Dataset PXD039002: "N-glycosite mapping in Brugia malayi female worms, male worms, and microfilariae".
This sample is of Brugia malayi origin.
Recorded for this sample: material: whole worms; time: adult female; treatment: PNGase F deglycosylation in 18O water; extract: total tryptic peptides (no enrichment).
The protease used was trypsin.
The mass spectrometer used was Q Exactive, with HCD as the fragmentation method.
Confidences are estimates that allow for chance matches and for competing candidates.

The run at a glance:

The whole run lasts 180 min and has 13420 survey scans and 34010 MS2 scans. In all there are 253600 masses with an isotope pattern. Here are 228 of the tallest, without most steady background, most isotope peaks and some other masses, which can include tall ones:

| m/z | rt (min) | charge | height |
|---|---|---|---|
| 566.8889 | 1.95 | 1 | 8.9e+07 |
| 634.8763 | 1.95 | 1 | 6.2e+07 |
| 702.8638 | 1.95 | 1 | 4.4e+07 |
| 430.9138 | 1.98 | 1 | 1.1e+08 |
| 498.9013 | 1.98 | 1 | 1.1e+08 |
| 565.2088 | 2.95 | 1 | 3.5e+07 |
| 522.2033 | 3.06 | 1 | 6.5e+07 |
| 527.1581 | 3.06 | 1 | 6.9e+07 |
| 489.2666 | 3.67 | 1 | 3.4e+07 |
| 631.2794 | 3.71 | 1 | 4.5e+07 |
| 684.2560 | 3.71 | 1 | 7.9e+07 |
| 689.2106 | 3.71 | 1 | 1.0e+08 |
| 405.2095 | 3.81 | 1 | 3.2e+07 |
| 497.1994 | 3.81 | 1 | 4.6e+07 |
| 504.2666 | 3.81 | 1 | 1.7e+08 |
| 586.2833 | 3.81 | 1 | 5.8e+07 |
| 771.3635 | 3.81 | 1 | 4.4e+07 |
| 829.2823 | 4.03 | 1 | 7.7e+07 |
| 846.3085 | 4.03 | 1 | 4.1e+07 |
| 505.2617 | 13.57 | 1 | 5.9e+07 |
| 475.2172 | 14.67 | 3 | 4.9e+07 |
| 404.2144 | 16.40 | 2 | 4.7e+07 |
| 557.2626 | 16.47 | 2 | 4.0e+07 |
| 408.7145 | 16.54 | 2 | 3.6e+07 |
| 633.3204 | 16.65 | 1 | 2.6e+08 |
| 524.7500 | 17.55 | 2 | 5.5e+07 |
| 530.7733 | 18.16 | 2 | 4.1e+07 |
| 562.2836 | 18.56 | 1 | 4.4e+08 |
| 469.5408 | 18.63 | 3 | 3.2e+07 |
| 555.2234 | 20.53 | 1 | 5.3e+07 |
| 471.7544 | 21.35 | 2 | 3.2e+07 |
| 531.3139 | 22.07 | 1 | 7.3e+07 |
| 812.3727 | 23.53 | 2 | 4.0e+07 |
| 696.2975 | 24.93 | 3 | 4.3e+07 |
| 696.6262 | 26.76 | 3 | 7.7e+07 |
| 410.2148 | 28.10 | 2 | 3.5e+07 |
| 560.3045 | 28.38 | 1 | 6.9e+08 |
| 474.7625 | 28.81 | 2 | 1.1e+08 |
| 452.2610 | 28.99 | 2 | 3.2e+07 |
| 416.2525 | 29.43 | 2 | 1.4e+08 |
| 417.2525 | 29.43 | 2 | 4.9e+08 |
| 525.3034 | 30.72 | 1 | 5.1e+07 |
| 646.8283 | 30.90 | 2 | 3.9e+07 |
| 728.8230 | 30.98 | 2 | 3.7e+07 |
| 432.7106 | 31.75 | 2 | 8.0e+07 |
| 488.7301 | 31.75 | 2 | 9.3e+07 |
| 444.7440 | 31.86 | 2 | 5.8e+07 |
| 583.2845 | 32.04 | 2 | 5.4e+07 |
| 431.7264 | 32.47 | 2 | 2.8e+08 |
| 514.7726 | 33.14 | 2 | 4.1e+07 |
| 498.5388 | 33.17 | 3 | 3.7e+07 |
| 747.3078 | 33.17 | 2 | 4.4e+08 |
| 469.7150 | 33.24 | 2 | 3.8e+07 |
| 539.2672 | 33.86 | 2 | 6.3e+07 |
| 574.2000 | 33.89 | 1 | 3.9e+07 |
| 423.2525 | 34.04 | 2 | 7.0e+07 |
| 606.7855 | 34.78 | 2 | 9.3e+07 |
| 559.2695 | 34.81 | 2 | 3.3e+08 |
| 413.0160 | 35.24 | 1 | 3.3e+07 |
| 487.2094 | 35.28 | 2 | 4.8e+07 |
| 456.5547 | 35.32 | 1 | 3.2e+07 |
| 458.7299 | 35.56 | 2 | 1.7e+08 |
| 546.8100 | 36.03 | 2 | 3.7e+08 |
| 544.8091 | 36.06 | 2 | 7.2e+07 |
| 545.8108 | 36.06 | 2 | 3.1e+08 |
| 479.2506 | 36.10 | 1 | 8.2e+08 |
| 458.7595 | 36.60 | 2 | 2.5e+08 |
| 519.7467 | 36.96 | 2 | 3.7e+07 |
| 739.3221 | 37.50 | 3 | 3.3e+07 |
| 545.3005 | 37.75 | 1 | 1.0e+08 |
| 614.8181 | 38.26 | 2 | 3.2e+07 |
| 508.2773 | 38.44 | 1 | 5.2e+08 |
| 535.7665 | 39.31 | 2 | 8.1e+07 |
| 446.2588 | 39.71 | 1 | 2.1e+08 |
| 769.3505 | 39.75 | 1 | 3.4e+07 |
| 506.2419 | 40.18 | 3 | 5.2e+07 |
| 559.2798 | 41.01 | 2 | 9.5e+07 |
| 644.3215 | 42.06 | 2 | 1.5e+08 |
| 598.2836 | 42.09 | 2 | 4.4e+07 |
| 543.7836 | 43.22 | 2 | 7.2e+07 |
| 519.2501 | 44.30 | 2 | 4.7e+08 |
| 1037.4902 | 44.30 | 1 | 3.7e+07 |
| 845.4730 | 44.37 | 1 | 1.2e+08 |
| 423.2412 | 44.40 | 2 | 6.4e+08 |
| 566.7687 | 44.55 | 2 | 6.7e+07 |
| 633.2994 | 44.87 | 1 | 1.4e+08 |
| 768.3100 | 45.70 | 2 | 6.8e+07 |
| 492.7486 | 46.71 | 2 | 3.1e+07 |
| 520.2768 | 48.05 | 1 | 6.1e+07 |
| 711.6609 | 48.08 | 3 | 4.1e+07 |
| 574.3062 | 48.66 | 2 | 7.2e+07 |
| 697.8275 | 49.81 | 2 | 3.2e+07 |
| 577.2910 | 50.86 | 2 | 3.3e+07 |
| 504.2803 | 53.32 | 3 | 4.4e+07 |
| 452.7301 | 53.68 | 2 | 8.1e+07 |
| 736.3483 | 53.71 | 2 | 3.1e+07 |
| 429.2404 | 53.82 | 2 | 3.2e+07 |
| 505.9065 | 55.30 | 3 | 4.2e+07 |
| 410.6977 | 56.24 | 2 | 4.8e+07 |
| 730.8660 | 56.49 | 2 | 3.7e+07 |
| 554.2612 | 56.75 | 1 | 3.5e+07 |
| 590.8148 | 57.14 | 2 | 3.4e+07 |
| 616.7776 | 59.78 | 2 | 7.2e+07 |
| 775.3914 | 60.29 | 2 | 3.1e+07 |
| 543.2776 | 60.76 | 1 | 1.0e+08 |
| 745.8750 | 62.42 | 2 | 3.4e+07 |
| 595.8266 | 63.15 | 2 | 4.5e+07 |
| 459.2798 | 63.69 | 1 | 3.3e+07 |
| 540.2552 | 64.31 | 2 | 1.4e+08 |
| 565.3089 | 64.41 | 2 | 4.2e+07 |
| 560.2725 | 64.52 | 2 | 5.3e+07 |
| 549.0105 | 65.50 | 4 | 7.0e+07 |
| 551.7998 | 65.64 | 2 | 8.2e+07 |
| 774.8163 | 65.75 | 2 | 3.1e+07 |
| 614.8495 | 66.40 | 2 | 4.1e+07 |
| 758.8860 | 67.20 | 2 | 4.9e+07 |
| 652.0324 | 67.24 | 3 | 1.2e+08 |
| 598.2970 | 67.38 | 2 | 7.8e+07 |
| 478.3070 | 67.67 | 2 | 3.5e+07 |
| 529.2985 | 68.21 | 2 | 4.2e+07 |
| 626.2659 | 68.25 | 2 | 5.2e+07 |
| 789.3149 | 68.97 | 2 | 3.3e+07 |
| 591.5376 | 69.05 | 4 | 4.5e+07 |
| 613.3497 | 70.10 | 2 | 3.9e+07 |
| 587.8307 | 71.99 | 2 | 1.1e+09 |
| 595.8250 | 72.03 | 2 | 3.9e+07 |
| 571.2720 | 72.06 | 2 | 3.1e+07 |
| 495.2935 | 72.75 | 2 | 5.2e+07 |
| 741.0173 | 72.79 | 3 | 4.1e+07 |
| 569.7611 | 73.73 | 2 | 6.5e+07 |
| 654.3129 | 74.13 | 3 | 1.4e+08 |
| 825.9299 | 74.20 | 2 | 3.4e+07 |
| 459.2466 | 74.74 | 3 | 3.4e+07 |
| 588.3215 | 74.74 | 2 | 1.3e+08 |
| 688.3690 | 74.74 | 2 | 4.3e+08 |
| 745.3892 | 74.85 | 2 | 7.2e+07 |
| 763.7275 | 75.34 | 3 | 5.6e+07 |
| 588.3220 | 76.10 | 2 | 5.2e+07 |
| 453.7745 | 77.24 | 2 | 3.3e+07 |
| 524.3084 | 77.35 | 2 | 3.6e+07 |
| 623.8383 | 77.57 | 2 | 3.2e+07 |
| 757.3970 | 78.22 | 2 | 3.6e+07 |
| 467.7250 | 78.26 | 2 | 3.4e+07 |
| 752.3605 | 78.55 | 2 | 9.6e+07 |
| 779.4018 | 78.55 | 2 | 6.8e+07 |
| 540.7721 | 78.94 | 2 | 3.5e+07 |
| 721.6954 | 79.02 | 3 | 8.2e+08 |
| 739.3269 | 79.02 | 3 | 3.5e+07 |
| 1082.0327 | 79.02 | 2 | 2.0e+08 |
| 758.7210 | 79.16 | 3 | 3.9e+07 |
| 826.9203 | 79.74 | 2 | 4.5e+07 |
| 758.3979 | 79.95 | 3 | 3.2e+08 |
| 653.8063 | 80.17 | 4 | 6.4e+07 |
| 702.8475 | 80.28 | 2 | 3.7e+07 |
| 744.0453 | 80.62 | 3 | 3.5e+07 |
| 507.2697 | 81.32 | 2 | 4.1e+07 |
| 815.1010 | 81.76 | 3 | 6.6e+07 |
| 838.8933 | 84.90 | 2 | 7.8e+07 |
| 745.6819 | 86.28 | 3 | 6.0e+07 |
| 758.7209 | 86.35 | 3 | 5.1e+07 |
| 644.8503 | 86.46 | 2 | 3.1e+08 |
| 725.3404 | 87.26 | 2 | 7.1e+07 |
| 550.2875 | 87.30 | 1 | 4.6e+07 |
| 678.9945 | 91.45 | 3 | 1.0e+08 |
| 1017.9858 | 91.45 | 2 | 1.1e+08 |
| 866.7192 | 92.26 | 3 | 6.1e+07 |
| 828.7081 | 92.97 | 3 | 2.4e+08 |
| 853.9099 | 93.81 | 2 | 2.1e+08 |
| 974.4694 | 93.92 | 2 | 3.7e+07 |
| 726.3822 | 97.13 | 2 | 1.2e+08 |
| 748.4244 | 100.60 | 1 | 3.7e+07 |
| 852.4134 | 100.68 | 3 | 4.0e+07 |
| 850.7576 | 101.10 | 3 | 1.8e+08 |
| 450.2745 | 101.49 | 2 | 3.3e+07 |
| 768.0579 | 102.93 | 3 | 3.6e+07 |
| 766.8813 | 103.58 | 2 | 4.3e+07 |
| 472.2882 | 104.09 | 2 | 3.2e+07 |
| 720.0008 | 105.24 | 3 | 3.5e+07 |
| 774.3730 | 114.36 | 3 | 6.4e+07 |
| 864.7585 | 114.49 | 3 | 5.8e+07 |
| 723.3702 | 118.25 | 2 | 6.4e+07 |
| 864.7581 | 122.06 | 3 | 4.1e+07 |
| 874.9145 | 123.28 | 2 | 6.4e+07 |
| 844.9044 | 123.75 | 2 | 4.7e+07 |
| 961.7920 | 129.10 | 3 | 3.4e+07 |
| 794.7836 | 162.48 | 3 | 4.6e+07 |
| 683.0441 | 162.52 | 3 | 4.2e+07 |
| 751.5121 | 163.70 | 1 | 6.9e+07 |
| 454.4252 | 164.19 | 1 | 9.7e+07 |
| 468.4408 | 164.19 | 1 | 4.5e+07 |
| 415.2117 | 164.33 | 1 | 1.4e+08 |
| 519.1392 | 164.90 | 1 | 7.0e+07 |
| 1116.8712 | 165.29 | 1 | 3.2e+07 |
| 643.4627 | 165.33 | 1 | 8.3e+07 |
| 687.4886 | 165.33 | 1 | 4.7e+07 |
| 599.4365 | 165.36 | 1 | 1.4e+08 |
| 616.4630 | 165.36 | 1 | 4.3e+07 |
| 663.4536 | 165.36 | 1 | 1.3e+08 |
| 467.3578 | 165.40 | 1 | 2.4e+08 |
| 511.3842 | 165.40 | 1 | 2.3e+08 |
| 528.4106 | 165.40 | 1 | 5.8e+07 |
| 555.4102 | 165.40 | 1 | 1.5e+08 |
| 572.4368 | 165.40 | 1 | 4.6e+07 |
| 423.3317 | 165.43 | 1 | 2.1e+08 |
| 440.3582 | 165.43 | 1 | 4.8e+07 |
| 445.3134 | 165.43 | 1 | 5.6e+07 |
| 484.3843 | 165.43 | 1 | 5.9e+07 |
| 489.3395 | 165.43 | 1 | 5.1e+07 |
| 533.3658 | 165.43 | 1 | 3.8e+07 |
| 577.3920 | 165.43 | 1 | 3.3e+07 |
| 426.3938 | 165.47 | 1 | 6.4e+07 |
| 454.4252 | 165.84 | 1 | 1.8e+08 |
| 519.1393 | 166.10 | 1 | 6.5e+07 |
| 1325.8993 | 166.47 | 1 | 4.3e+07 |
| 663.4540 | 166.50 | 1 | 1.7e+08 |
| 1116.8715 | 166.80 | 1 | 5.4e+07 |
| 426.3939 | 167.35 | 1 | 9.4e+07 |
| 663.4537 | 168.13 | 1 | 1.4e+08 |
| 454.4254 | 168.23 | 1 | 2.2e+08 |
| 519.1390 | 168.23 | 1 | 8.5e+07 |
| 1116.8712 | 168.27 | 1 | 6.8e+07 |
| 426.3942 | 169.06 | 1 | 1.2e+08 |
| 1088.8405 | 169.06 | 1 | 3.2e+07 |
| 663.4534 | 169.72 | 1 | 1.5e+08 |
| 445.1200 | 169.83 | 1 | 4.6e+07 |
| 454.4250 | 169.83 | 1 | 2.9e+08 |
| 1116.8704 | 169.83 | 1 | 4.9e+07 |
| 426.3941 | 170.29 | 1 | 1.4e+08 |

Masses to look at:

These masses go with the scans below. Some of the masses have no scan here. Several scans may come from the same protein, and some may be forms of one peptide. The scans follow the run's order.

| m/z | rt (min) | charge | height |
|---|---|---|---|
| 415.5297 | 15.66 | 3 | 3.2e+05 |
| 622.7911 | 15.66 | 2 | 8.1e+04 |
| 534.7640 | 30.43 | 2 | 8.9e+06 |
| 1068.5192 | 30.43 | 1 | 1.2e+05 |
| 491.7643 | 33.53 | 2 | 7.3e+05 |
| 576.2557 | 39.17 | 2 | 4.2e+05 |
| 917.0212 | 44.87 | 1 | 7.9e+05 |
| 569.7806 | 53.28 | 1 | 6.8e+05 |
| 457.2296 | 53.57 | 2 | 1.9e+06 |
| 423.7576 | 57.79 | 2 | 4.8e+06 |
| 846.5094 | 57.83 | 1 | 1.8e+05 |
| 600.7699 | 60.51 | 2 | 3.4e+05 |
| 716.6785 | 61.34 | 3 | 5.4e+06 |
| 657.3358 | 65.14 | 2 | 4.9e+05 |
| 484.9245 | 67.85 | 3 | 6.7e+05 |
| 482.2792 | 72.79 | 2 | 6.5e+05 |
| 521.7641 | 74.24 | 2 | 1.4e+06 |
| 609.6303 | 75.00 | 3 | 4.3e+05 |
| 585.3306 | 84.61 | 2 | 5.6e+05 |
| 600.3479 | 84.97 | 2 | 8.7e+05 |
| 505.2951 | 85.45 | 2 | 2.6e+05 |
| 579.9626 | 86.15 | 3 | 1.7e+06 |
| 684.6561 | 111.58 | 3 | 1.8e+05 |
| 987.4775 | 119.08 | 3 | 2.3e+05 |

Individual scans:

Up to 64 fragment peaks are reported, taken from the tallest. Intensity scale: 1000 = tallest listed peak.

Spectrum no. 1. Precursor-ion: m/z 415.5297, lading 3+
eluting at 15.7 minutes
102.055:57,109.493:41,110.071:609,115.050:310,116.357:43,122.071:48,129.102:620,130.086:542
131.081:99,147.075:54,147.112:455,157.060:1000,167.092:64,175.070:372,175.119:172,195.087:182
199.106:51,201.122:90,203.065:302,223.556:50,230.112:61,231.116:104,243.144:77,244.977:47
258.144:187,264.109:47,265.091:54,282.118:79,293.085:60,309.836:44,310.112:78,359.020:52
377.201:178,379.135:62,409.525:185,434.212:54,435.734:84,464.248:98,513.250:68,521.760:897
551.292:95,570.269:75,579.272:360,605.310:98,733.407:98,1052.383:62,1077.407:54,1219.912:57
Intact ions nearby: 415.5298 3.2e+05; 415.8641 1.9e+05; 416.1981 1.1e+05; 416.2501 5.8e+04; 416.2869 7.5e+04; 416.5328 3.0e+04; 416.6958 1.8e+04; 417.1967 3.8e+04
Fragment ions: 147.112 -> y1, 377.201 -> y3, 605.310 -> y5, 733.407 -> y6, 435.734 -> y7^2, 464.248 -> y8^2, 309.836 -> y8^3, 521.760 -> y9^2, 579.272 -> y10^2, 203.065 -> b2, 129.102 -> y1-18, 130.086 -> y1-17, 258.144 -> y2-18, 513.250 -> y9-17^2, 570.269 -> y10-18^2, 175.070 -> a2, 409.525 -> parent-18^3, 167.092 -> internal GH-28, 195.087 -> internal GH, 310.112 -> internal DGH, 102.055 -> imm(E), 110.071 -> imm(H)
Best match: SDDGHKLDTEK - 0.99
From: Fatty-acid and retinol-binding protein 1 (far-1, Q93142)

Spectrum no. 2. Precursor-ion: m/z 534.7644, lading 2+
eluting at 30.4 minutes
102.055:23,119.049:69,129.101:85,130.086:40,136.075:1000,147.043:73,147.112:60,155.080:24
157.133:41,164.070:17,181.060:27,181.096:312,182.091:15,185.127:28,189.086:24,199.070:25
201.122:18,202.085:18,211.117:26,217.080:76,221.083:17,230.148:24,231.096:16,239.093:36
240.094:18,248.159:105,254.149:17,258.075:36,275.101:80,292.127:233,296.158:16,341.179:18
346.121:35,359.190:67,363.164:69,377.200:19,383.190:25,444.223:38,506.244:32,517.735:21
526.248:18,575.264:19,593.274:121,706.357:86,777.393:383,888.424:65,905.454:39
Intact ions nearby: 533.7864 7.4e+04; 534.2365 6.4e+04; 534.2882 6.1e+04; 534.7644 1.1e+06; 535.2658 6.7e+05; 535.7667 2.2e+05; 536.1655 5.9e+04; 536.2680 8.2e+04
Fragment ions: 147.112 -> y1, 248.159 -> y2, 377.200 -> y3, 506.244 -> y4, 593.274 -> y5, 706.357 -> y6, 777.393 -> y7, 905.454 -> y8, 292.127 -> b2, 363.164 -> b3, 129.101 -> y1-18, 130.086 -> y1-17, 230.148 -> y2-18, 359.190 -> y3-18, 575.264 -> y5-18, 888.424 -> y8-17, 444.223 -> y8-18^2, 275.101 -> b2-17, 526.248 -> parent-17^2, 157.133 -> internal AL-28, 185.127 -> internal AL, 189.086 -> internal SE-28, 199.070 -> internal SE-18, 201.122 -> internal LS, 217.080 -> internal SE, 231.096 -> internal ET, 346.121 -> internal SEE, 102.055 -> imm(E), 136.075 -> imm(Y)
Best match: YQALSEETK - 0.99
From: Fatty-acid and retinol-binding protein 1 (far-1, Q93142)

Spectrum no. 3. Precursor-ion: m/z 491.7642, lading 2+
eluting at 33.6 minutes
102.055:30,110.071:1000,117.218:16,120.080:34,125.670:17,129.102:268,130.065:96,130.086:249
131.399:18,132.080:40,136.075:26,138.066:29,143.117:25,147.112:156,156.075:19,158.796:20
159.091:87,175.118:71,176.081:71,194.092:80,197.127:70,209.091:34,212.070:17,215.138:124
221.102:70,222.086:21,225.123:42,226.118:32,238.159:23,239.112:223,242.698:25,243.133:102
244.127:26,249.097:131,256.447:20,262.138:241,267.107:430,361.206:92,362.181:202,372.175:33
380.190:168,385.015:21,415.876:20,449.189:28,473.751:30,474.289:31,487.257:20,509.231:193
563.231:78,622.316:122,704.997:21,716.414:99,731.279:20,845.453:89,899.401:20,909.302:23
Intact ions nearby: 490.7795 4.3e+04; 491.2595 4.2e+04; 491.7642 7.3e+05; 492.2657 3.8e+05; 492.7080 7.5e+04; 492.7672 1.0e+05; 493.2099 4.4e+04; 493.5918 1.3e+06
Fragment ions: 147.112 -> y1, 262.138 -> y2, 361.206 -> y3, 474.289 -> y4, 716.414 -> y6, 845.453 -> y7, 267.107 -> b2, 380.190 -> b3, 509.231 -> b4, 622.316 -> b5, 129.102 -> y1-18, 130.086 -> y1-17, 244.127 -> y2-18, 249.097 -> b2-18, 362.181 -> b3-18, 239.112 -> a2, 215.138 -> internal EI-28, 225.123 -> internal EI-18, 243.133 -> internal EI, 372.175 -> internal EIE, 102.055 -> imm(E), 110.071 -> imm(H)
Best match: HEIEIVDK - 0.99
From: Aspartate--tRNA ligase, cytoplasmic (bma-dars-1, A0A0H5SBN9)

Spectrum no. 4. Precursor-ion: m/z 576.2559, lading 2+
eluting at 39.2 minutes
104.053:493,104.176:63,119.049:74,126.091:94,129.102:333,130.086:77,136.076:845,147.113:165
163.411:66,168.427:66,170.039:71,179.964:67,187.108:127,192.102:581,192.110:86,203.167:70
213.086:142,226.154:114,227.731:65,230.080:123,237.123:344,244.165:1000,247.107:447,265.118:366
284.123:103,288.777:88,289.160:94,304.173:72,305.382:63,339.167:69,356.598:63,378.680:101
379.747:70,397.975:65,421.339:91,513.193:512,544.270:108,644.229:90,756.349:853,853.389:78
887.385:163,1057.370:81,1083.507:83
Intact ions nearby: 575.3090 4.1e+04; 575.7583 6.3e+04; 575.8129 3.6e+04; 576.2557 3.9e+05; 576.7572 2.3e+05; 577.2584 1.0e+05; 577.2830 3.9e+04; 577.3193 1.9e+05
Fragment ions: 147.113 -> y1, 244.165 -> y2, 544.270 -> y5, 756.349 -> y7, 378.680 -> y7^2, 887.385 -> y8, 265.118 -> b2, 129.102 -> y1-18, 130.086 -> y1-17, 226.154 -> y2-18, 247.107 -> b2-18, 237.123 -> a2, 213.086 -> internal PD, 284.123 -> internal PDA, 513.193 -> internal PDAND, 104.053 -> imm(M), 136.076 -> imm(Y)
Best match: YTMPDANDPK - 0.99
From: Aspartate--tRNA ligase, cytoplasmic (bma-dars-1, A0A0H5SBN9)

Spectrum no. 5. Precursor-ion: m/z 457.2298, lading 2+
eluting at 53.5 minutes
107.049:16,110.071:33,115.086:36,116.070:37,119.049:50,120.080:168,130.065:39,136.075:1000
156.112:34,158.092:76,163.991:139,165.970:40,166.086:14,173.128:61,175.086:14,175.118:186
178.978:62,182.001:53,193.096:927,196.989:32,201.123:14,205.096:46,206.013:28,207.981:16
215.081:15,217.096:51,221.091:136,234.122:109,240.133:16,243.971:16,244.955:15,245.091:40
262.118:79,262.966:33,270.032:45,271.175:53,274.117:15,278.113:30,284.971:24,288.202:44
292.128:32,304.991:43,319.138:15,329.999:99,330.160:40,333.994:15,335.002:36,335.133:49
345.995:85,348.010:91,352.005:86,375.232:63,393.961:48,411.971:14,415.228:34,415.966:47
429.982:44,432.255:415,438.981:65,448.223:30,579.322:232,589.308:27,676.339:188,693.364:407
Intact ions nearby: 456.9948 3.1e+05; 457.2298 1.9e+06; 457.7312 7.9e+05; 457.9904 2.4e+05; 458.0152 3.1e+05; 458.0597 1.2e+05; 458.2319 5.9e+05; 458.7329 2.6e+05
Fragment ions: 175.118 -> y1, 288.202 -> y2, 375.232 -> y3, 432.255 -> y4, 579.322 -> y5, 693.364 -> y6, 221.091 -> b2, 335.133 -> b3, 158.092 -> y1-17, 271.175 -> y2-17, 415.228 -> y4-17, 676.339 -> y6-17, 193.096 -> a2, 448.223 -> parent-18^2, 173.128 -> internal SL-28, 201.123 -> internal SL, 205.096 -> internal FG, 234.122 -> internal NF-28, 262.118 -> internal NF, 274.117 -> internal FGS-18, 278.113 -> internal YN, 292.128 -> internal FGS, 319.138 -> internal NFG, 120.080 -> imm(F), 136.075 -> imm(Y)
Best match: GYNFGSLR - 0.99
From: Probable voltage-dependent anion-selective channel, putative (Bma-vdac-1, A0A4E9ETX3)

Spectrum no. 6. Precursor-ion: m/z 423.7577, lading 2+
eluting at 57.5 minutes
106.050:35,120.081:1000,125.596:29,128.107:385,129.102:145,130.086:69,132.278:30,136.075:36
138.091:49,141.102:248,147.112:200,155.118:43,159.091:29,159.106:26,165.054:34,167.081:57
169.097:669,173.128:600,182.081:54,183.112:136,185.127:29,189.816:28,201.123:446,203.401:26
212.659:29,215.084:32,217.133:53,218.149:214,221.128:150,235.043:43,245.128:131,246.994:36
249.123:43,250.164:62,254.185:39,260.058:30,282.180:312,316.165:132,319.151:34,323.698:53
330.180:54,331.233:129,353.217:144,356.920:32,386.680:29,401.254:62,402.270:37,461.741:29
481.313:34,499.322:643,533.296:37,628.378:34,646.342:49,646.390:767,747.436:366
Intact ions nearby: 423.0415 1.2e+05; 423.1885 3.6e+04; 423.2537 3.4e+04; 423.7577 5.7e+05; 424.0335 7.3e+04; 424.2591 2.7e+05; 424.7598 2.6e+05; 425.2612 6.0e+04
Fragment ions: 147.112 -> y1, 218.149 -> y2, 331.233 -> y3, 402.270 -> y4, 499.322 -> y5, 250.164 -> y5^2, 646.390 -> y6, 323.698 -> y6^2, 747.436 -> y7, 201.123 -> b2, 129.102 -> y1-18, 130.086 -> y1-17, 183.112 -> b2-18, 330.180 -> b3-18, 173.128 -> a2, 141.102 -> internal PA-28, 169.097 -> internal PA, 185.127 -> internal AI, 217.133 -> internal FP-28, 221.128 -> internal TF-28, 245.128 -> internal FP, 249.123 -> internal TF, 282.180 -> internal PAI, 316.165 -> internal FPA, 353.217 -> internal PAIA, 120.081 -> imm(F)
Best match: VTFPAIAK - 0.99
From: Fatty-acid and retinol-binding protein 1 (far-1, Q93142)

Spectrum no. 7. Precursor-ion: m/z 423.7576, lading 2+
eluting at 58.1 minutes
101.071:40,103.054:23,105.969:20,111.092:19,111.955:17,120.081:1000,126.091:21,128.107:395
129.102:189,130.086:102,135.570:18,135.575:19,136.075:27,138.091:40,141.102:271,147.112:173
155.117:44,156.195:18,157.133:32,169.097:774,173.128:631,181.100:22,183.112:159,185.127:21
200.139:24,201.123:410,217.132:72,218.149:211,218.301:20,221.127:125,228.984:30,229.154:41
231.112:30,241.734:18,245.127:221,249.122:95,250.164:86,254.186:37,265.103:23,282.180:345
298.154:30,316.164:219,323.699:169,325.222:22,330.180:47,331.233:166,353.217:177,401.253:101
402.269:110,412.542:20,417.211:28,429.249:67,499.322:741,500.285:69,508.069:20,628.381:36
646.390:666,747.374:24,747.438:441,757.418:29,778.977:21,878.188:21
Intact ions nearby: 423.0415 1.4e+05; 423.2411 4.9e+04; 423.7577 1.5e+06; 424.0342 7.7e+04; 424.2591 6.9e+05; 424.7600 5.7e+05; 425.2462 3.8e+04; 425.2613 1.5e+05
Same precursor as scan 6. Shared peaks include that scan's y2, y3, y4, y5, y5^2, y6, y6^2 and y7.
Fragment ions: 147.112 -> y1, 218.149 -> y2, 331.233 -> y3, 402.269 -> y4, 499.322 -> y5, 250.164 -> y5^2, 646.390 -> y6, 323.699 -> y6^2, 747.438 -> y7, 201.123 -> b2, 129.102 -> y1-18, 130.086 -> y1-17, 200.139 -> y2-18, 183.112 -> b2-18, 330.180 -> b3-18, 173.128 -> a2, 141.102 -> internal PA-28, 157.133 -> internal AI-28, 169.097 -> internal PA, 185.127 -> internal AI, 217.132 -> internal FP-28, 221.127 -> internal TF-28, 231.112 -> internal TF-18, 245.127 -> internal FP, 249.122 -> internal TF, 282.180 -> internal PAI, 316.164 -> internal FPA, 353.217 -> internal PAIA, 417.211 -> internal TFPA, 429.249 -> internal FPAI, 120.081 -> imm(F)
Best match: VTFPAIAK - 0.99
From: Fatty-acid and retinol-binding protein 1 (far-1, Q93142)

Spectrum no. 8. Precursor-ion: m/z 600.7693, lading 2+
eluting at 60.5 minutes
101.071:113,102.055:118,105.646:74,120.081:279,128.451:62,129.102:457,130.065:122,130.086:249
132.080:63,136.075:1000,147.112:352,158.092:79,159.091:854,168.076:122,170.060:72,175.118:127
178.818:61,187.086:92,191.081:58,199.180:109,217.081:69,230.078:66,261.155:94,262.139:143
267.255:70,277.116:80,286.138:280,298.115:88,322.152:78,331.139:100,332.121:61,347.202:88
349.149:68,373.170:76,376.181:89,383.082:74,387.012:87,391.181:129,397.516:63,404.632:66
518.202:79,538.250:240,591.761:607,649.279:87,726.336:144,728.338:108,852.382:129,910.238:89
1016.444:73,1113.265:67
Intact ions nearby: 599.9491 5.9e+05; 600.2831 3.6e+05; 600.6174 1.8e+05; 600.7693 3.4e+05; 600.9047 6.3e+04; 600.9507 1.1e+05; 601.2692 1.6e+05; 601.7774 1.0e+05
Fragment ions: 147.112 -> y1, 262.139 -> y2, 391.181 -> y3, 538.250 -> y4, 852.382 -> y6, 349.149 -> b3, 129.102 -> y1-18, 130.086 -> y1-17, 373.170 -> y3-18, 649.279 -> y5-17, 168.076 -> b2-18, 331.139 -> b3-18, 332.121 -> b3-17, 518.202 -> b4-17, 101.071 -> a1, 158.092 -> a2, 591.761 -> parent-18^2, 277.116 -> internal FE, 102.055 -> imm(E), 120.081 -> imm(F), 136.075 -> imm(Y), 159.091 -> imm(W)
Best match: QGYWQFEDK - 0.90
From: Bm6201 (Bm6201, A0A0H5S906)

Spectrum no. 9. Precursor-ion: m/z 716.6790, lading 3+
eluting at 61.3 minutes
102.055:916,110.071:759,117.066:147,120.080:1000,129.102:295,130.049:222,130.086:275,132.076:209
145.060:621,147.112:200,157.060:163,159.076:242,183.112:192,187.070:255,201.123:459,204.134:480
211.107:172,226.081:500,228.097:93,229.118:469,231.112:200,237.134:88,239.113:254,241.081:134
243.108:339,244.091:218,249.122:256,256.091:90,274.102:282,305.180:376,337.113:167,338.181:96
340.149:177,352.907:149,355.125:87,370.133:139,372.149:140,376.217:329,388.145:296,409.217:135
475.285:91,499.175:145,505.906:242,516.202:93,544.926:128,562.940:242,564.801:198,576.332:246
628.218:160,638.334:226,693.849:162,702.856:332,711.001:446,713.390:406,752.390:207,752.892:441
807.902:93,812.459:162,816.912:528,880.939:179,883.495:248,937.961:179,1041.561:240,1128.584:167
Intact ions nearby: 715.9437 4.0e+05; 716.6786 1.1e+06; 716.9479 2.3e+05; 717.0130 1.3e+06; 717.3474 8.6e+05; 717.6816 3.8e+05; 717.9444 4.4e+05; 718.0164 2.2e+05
Fragment ions: 147.112 -> y1, 204.134 -> y2, 305.180 -> y3, 376.217 -> y4, 475.285 -> y5, 576.332 -> y6, 713.390 -> y7, 812.459 -> y8, 883.495 -> y9, 1041.561 -> y11, 1128.584 -> y12, 564.801 -> y12^2, 638.334 -> y13^2, 702.856 -> y14^2, 752.390 -> y15^2, 816.912 -> y16^2, 880.939 -> y17^2, 937.961 -> y18^2, 145.060 -> b2, 274.102 -> b3, 388.145 -> b4, 516.202 -> b5, 129.102 -> y1-18, 130.086 -> y1-17, 693.849 -> y14-18^2, 807.902 -> y16-18^2, 256.091 -> b3-18, 370.133 -> b4-18, 499.175 -> b5-17, 628.218 -> b6-17, 117.066 -> a2, 711.001 -> parent-17^3, 159.076 -> internal SA, 183.112 -> internal TV-18, 187.070 -> internal GE, 201.123 -> internal TV, 211.107 -> internal EV-18, 226.081 -> internal EN-18, 229.118 -> internal EV, 237.134 -> internal VH, 239.113 -> internal HT, 243.108 -> internal NQ, 244.091 -> internal EN, 338.181 -> internal VHT, 372.149 -> internal ENQ, 409.217 -> internal AVHT, 102.055 -> imm(E), 110.071 -> imm(H), 120.080 -> imm(F)
Best match: SGENQEVEFSSAAVHTVATGK - 0.99
From: Probable voltage-dependent anion-selective channel, putative (Bma-vdac-1, A0A4E9ETX3)

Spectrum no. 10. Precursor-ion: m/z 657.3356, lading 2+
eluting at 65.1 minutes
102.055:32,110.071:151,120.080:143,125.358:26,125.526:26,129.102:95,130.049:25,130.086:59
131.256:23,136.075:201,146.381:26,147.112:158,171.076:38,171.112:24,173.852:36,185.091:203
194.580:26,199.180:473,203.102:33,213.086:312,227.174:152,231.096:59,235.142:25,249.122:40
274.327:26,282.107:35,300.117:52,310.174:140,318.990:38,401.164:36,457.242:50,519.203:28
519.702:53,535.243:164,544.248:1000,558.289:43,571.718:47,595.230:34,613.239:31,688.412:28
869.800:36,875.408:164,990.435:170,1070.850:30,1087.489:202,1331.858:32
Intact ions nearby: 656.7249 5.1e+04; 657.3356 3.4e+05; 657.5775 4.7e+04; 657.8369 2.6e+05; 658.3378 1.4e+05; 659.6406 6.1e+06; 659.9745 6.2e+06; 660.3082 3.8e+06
Fragment ions: 147.112 -> y1, 310.174 -> y2, 457.242 -> y3, 558.289 -> y4, 875.408 -> y7, 990.435 -> y8, 1087.489 -> y9, 544.248 -> y9^2, 227.174 -> b2, 129.102 -> y1-18, 130.086 -> y1-17, 535.243 -> y9-18^2, 199.180 -> a2, 185.091 -> internal PD-28, 203.102 -> internal TE-28, 213.086 -> internal PD, 231.096 -> internal TE, 249.122 -> internal TF, 282.107 -> internal PDS-18, 300.117 -> internal PDS, 401.164 -> internal PDST, 102.055 -> imm(E), 120.080 -> imm(F), 136.075 -> imm(Y)
Best match: LLPDSTETFYK - 0.99
From: BMA-DNJ-7, isoform a (Bma-dnj-7, A0A0I9N506)

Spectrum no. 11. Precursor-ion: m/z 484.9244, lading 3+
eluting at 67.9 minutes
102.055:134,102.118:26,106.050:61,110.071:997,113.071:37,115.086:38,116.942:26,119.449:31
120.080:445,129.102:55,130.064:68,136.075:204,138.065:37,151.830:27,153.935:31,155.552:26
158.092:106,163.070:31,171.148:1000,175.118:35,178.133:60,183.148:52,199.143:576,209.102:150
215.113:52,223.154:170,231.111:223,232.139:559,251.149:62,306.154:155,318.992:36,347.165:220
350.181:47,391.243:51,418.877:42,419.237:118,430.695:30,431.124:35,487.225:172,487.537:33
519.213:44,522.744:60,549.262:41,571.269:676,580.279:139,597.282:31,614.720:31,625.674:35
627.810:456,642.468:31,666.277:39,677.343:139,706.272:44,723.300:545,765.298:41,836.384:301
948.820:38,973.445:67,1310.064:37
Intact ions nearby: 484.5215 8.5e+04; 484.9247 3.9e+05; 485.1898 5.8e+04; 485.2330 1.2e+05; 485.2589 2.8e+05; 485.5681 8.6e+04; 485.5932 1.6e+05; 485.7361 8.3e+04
Fragment ions: 175.118 -> y1, 232.139 -> y2, 347.165 -> y3, 519.213 -> y5, 666.277 -> y6, 723.300 -> y7, 836.384 -> y8, 973.445 -> y9, 487.225 -> y9^2, 522.744 -> y10^2, 571.269 -> y11^2, 627.810 -> y12^2, 418.877 -> y12^3, 677.343 -> y13^2, 199.143 -> b2, 158.092 -> y1-17, 215.113 -> y2-17, 706.272 -> y7-17, 171.148 -> a2, 209.102 -> internal AH, 223.154 -> internal HL-28, 251.149 -> internal HL, 306.154 -> internal PAH, 419.237 -> internal IPAH, 110.071 -> imm(H), 120.080 -> imm(F)
Best match: VVIPAHLGFGDDGR - 0.99
From: peptidylprolyl isomerase (Bm2871, A0A0K0J7U9)

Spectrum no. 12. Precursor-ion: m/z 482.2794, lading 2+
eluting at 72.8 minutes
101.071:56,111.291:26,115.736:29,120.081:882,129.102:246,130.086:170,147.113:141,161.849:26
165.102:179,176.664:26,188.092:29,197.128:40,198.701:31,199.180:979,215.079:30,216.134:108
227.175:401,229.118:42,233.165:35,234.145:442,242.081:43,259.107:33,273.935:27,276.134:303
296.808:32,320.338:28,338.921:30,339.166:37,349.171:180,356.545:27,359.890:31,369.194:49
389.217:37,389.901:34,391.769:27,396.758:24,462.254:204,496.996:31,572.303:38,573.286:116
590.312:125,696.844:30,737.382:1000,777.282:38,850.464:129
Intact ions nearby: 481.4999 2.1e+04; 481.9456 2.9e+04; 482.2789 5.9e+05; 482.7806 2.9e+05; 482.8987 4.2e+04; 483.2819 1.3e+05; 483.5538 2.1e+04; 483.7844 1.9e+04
Fragment ions: 147.113 -> y1, 234.145 -> y2, 349.171 -> y3, 462.254 -> y4, 590.312 -> y5, 737.382 -> y6, 369.194 -> y6^2, 850.464 -> y7, 227.175 -> b2, 129.102 -> y1-18, 130.086 -> y1-17, 216.134 -> y2-18, 572.303 -> y5-18, 573.286 -> y5-17, 199.180 -> a2, 229.118 -> internal LD, 276.134 -> internal FQ, 389.217 -> internal LFQ, 101.071 -> imm(Q), 120.081 -> imm(F)
Best match: LLFQLDSK - 0.99
From: Integrin alpha pat-2, putative (Bma-pat-2.1, A0A4E9F991)

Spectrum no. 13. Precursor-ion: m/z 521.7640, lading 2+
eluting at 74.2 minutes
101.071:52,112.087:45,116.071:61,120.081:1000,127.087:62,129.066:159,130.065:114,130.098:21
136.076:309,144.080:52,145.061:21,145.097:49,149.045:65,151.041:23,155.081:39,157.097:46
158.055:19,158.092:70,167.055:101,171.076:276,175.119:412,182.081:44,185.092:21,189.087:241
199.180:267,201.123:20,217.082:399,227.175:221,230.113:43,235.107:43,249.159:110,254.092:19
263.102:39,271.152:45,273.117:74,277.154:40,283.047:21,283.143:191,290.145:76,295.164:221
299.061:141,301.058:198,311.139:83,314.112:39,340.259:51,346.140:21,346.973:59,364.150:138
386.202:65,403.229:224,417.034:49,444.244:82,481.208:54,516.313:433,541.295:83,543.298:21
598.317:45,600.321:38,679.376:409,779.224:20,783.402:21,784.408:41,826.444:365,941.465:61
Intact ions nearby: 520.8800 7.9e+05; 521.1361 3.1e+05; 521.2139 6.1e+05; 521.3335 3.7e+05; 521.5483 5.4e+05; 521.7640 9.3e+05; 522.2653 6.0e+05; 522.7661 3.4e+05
Fragment ions: 175.119 -> y1, 290.145 -> y2, 403.229 -> y3, 516.313 -> y4, 679.376 -> y5, 826.444 -> y6, 941.465 -> y7, 217.082 -> b2, 364.150 -> b3, 158.092 -> y1-17, 273.117 -> y2-17, 386.202 -> y3-17, 346.140 -> b3-18, 189.087 -> a2, 199.180 -> internal IL-28, 227.175 -> internal IL, 235.107 -> internal DF-28, 249.159 -> internal YI-28, 263.102 -> internal DF, 277.154 -> internal YI, 283.143 -> internal FY-28, 311.139 -> internal FY, 112.087 -> imm(R-17), 120.081 -> imm(F), 136.076 -> imm(Y)
Best match: TDFYILDR - 0.99
From: Aspartate--tRNA ligase, cytoplasmic (bma-dars-1, A0A0H5SBN9)

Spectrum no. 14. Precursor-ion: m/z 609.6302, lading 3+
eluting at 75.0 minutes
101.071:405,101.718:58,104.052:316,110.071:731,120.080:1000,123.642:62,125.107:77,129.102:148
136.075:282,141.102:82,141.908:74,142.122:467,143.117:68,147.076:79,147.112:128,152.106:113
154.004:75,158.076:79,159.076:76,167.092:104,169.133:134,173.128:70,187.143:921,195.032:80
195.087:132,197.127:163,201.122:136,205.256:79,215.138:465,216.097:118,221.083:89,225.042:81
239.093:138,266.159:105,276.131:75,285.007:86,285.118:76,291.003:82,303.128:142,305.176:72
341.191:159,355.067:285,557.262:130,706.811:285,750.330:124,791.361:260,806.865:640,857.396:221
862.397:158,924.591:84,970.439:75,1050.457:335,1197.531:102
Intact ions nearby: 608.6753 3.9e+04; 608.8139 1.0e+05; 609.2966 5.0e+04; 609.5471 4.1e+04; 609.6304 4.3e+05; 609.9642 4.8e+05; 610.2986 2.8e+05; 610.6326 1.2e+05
Fragment ions: 147.112 -> y1, 341.191 -> y3, 557.262 -> y5, 791.361 -> y7, 862.397 -> y8, 1050.457 -> y10, 1197.531 -> y11, 706.811 -> y13^2, 750.330 -> y14^2, 806.865 -> y15^2, 857.396 -> y16^2, 215.138 -> b2, 129.102 -> y1-18, 266.159 -> y2-18, 197.127 -> b2-18, 187.143 -> a2, 159.076 -> internal AS, 167.092 -> internal GH-28, 173.128 -> internal LS-28, 195.087 -> internal GH, 201.122 -> internal LS, 216.097 -> internal SQ, 276.131 -> internal QF, 285.118 -> internal SSQ-18, 303.128 -> internal SSQ, 101.071 -> imm(Q), 104.052 -> imm(M), 110.071 -> imm(H), 120.080 -> imm(F)
Best match: LTLSSQFGMASFSEGHK - 0.99
From: Probable voltage-dependent anion-selective channel, putative (Bma-vdac-1, A0A4E9ETX3)

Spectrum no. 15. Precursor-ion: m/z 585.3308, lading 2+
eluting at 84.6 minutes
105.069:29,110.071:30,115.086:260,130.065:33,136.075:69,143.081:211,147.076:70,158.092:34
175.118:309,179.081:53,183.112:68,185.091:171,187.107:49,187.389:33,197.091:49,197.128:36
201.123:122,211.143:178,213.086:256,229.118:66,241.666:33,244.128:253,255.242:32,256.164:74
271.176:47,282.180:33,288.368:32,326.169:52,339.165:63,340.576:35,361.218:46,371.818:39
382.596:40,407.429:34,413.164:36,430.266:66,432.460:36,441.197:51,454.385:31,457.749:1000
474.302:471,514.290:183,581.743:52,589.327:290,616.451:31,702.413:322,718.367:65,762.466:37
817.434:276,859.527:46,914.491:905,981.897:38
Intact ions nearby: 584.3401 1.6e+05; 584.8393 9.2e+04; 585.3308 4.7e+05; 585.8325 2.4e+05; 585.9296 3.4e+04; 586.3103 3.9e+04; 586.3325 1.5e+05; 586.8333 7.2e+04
Fragment ions: 175.118 -> y1, 474.302 -> y4, 589.327 -> y5, 702.413 -> y6, 817.434 -> y7, 914.491 -> y8, 457.749 -> y8^2, 514.290 -> y9^2, 143.081 -> b2, 256.164 -> b3, 158.092 -> y1-17, 271.176 -> y2-17, 115.086 -> a2, 185.091 -> internal PD-28, 187.107 -> internal SV, 201.123 -> internal DL-28, 211.143 -> internal LP, 213.086 -> internal PD, 229.118 -> internal DL, 282.180 -> internal ALP, 326.169 -> internal LPD, 441.197 -> internal PDLD
Best match: AALPDLDSVIR - 0.99
From: BMA-DNJ-7, isoform a (Bma-dnj-7, A0A0I9N506)

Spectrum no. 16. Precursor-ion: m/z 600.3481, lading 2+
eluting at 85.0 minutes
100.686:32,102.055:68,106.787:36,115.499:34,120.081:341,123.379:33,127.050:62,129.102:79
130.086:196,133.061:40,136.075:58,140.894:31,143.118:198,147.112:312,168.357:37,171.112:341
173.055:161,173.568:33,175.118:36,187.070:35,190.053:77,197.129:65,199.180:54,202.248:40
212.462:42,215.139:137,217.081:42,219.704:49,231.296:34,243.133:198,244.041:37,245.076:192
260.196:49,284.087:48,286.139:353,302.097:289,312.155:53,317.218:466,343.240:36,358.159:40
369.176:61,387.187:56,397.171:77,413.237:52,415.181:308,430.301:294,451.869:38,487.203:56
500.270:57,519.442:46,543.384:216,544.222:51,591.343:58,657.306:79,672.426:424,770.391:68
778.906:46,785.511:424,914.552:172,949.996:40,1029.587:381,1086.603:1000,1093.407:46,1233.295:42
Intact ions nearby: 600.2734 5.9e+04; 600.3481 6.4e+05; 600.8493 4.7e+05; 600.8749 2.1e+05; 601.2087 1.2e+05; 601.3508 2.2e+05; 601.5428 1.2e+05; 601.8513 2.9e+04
Fragment ions: 147.112 -> y1, 317.218 -> y3, 430.301 -> y4, 543.384 -> y5, 785.511 -> y7, 914.552 -> y8, 286.139 -> b3, 415.181 -> b4, 544.222 -> b5, 657.306 -> b6, 770.391 -> b7, 129.102 -> y1-18, 130.086 -> y1-17, 397.171 -> b4-18, 387.187 -> a4, 591.343 -> parent-18^2, 102.055 -> imm(E)
Best match: DIGEQ(deam)LLIAVK - 0.95 or DGIEQ(deam)LLIAVK - 0.05
The peaks leave doubt about the order of one residue pair.
From: Bm9558, isoform e (Bm9558, A0A1I9G1G7)

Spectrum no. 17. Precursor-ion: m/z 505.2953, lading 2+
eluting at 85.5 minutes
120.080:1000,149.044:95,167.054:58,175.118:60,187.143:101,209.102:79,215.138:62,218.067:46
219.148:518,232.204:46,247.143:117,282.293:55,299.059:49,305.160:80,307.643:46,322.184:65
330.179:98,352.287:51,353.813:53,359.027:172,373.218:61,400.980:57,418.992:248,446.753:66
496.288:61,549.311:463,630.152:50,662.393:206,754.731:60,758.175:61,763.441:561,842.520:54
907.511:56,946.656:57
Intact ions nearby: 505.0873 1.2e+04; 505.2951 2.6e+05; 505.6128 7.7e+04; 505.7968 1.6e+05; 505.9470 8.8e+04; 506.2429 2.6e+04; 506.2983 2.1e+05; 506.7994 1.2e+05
Fragment ions: 175.118 -> y1, 322.184 -> y2, 549.311 -> y5, 662.393 -> y6, 763.441 -> y7, 247.143 -> b2, 305.160 -> y2-17, 373.218 -> y7-18^2, 446.753 -> y8-18^2, 330.179 -> b3-18, 219.148 -> a2, 496.288 -> parent-18^2, 187.143 -> internal TI-28, 215.138 -> internal TI, 120.080 -> imm(F)
Best match: VFTIGAVFR - 0.99
From: Aspartate--tRNA ligase, cytoplasmic (bma-dars-1, A0A0H5SBN9)

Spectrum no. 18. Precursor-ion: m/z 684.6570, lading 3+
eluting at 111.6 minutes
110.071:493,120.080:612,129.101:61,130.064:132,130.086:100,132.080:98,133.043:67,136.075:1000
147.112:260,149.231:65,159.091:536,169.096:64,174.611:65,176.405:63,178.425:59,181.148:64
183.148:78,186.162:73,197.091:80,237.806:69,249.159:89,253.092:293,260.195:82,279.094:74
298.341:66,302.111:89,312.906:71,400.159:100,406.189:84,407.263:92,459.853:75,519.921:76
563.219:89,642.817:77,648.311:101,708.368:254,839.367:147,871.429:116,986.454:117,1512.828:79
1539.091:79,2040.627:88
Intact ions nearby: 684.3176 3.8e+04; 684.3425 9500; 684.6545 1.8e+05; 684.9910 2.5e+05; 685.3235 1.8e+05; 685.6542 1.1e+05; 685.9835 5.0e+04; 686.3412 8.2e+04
Fragment ions: 147.112 -> y1, 260.195 -> y2, 407.263 -> y3, 708.368 -> y5, 871.429 -> y6, 986.454 -> y7, 839.367 -> b6, 129.101 -> y1-18, 130.086 -> y1-17, 249.159 -> a2, 253.092 -> internal HD, 279.094 -> internal DY, 302.111 -> internal DW, 400.159 -> internal HDF, 563.219 -> internal HDFY, 110.071 -> imm(H), 120.080 -> imm(F), 136.075 -> imm(Y), 159.091 -> imm(W)
Best match: YLHDFYLNDYDWFLK - 0.98
From: Glycoprotein-N-acetylgalactosamine 3-beta-galactosyltransferase 1 (Bm2667, A0A4E9F984)

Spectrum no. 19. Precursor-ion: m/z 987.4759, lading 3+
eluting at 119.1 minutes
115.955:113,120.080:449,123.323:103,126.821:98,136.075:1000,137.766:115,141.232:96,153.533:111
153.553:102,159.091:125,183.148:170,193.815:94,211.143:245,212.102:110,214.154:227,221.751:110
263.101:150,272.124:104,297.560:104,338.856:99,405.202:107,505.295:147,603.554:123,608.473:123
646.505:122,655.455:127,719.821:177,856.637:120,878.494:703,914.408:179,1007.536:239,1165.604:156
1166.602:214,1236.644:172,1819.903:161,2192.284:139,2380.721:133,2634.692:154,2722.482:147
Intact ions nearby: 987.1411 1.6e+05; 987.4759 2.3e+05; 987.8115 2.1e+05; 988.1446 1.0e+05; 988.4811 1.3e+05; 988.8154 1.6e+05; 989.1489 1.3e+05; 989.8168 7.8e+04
Fragment ions: 505.295 -> y5, 878.494 -> y8, 1007.536 -> y9, 1165.604 -> y11, 1236.644 -> y12, 914.408 -> b8, 214.154 -> a2, 183.148 -> internal PL-28, 211.143 -> internal PL, 263.101 -> internal FD, 272.124 -> internal DVG, 120.080 -> imm(F), 136.075 -> imm(Y), 1166.602 -> y11 M+1
Best match: QIIEEADDYFDVGDLASAEPLYSSAIK as its M+1 isotope - 0.60
From: BMA-DNJ-7, isoform a (Bma-dnj-7, A0A0I9N506), if the peptide is right

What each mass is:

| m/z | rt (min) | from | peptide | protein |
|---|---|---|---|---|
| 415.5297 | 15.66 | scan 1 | SDDGHKLDTEK | far-1 |
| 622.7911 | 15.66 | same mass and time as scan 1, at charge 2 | SDDGHKLDTEK | far-1 |
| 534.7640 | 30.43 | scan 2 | YQALSEETK | far-1 |
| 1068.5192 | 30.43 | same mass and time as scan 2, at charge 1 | YQALSEETK | far-1 |
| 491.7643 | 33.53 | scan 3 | HEIEIVDK | bma-dars-1 |
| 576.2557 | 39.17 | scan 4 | YTMPDANDPK | bma-dars-1 |
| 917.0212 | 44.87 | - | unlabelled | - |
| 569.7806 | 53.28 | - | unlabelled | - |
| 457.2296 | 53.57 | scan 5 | GYNFGSLR | Bma-vdac-1 |
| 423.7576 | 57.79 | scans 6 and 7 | VTFPAIAK | far-1 |
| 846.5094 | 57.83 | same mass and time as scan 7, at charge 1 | VTFPAIAK | far-1 |
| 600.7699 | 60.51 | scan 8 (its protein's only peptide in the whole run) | QGYWQFEDK | Bm6201 (A0A0H5S906) (rests on one peptide) |
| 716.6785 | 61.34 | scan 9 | SGENQEVEFSSAAVHTVATGK | Bma-vdac-1 |
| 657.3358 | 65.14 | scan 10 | LLPDSTETFYK | Bma-dnj-7 |
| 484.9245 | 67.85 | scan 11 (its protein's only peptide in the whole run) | VVIPAHLGFGDDGR | peptidylprolyl isomerase (A0A0K0J7U9) (rests on one peptide) |
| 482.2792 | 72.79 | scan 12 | LLFQLDSK | Bma-pat-2.1 |
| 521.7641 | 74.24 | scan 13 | TDFYILDR | bma-dars-1 |
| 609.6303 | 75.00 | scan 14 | LTLSSQFGMASFSEGHK | Bma-vdac-1 |
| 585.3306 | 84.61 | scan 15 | AALPDLDSVIR | Bma-dnj-7 |
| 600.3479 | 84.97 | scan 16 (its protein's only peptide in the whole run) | DIGEQ(deam)LLIAVK | Bm9558, isoform e (A0A1I9G1G7) (rests on one peptide) |
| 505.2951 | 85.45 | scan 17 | VFTIGAVFR | bma-dars-1 |
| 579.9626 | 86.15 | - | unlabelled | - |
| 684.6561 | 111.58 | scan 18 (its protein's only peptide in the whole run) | YLHDFYLNDYDWFLK | Glycoprotein-N-acetylgalactosamine 3-beta-galactosyltransferase 1 (A0A4E9F984) (rests on one peptide) |
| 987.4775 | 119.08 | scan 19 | QIIEEADDYFDVGDLASAEPLYSSAIK as its M+1 isotope (uncertain) | Bma-dnj-7, if the peptide is right |

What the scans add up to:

- Scans 1, 2, 6 and 7: 3 peptides of Fatty-acid and retinol-binding protein 1 (far-1, Q93142). These scans cover residues 118-128, 140-148 and 153-160 of its 178 residues.
- Scans 3, 4, 13 and 17: 4 peptides of Aspartate--tRNA ligase, cytoplasmic (bma-dars-1, A0A0H5SBN9). These scans cover residues 299-307, 357-364, 420-427 and 436-445 of its 535 residues.
- Scans 5, 9 and 14: 3 peptides of Probable voltage-dependent anion-selective channel, putative (Bma-vdac-1, A0A4E9ETX3). These scans cover residues 20-27, 34-54 and 257-273 of its 284 residues.
- Scans 10 and 15: 2 peptides of BMA-DNJ-7, isoform a (Bma-dnj-7, A0A0I9N506). These scans cover residues 97-107 and 222-232 of its 515 residues. Scan 19 may belong here too.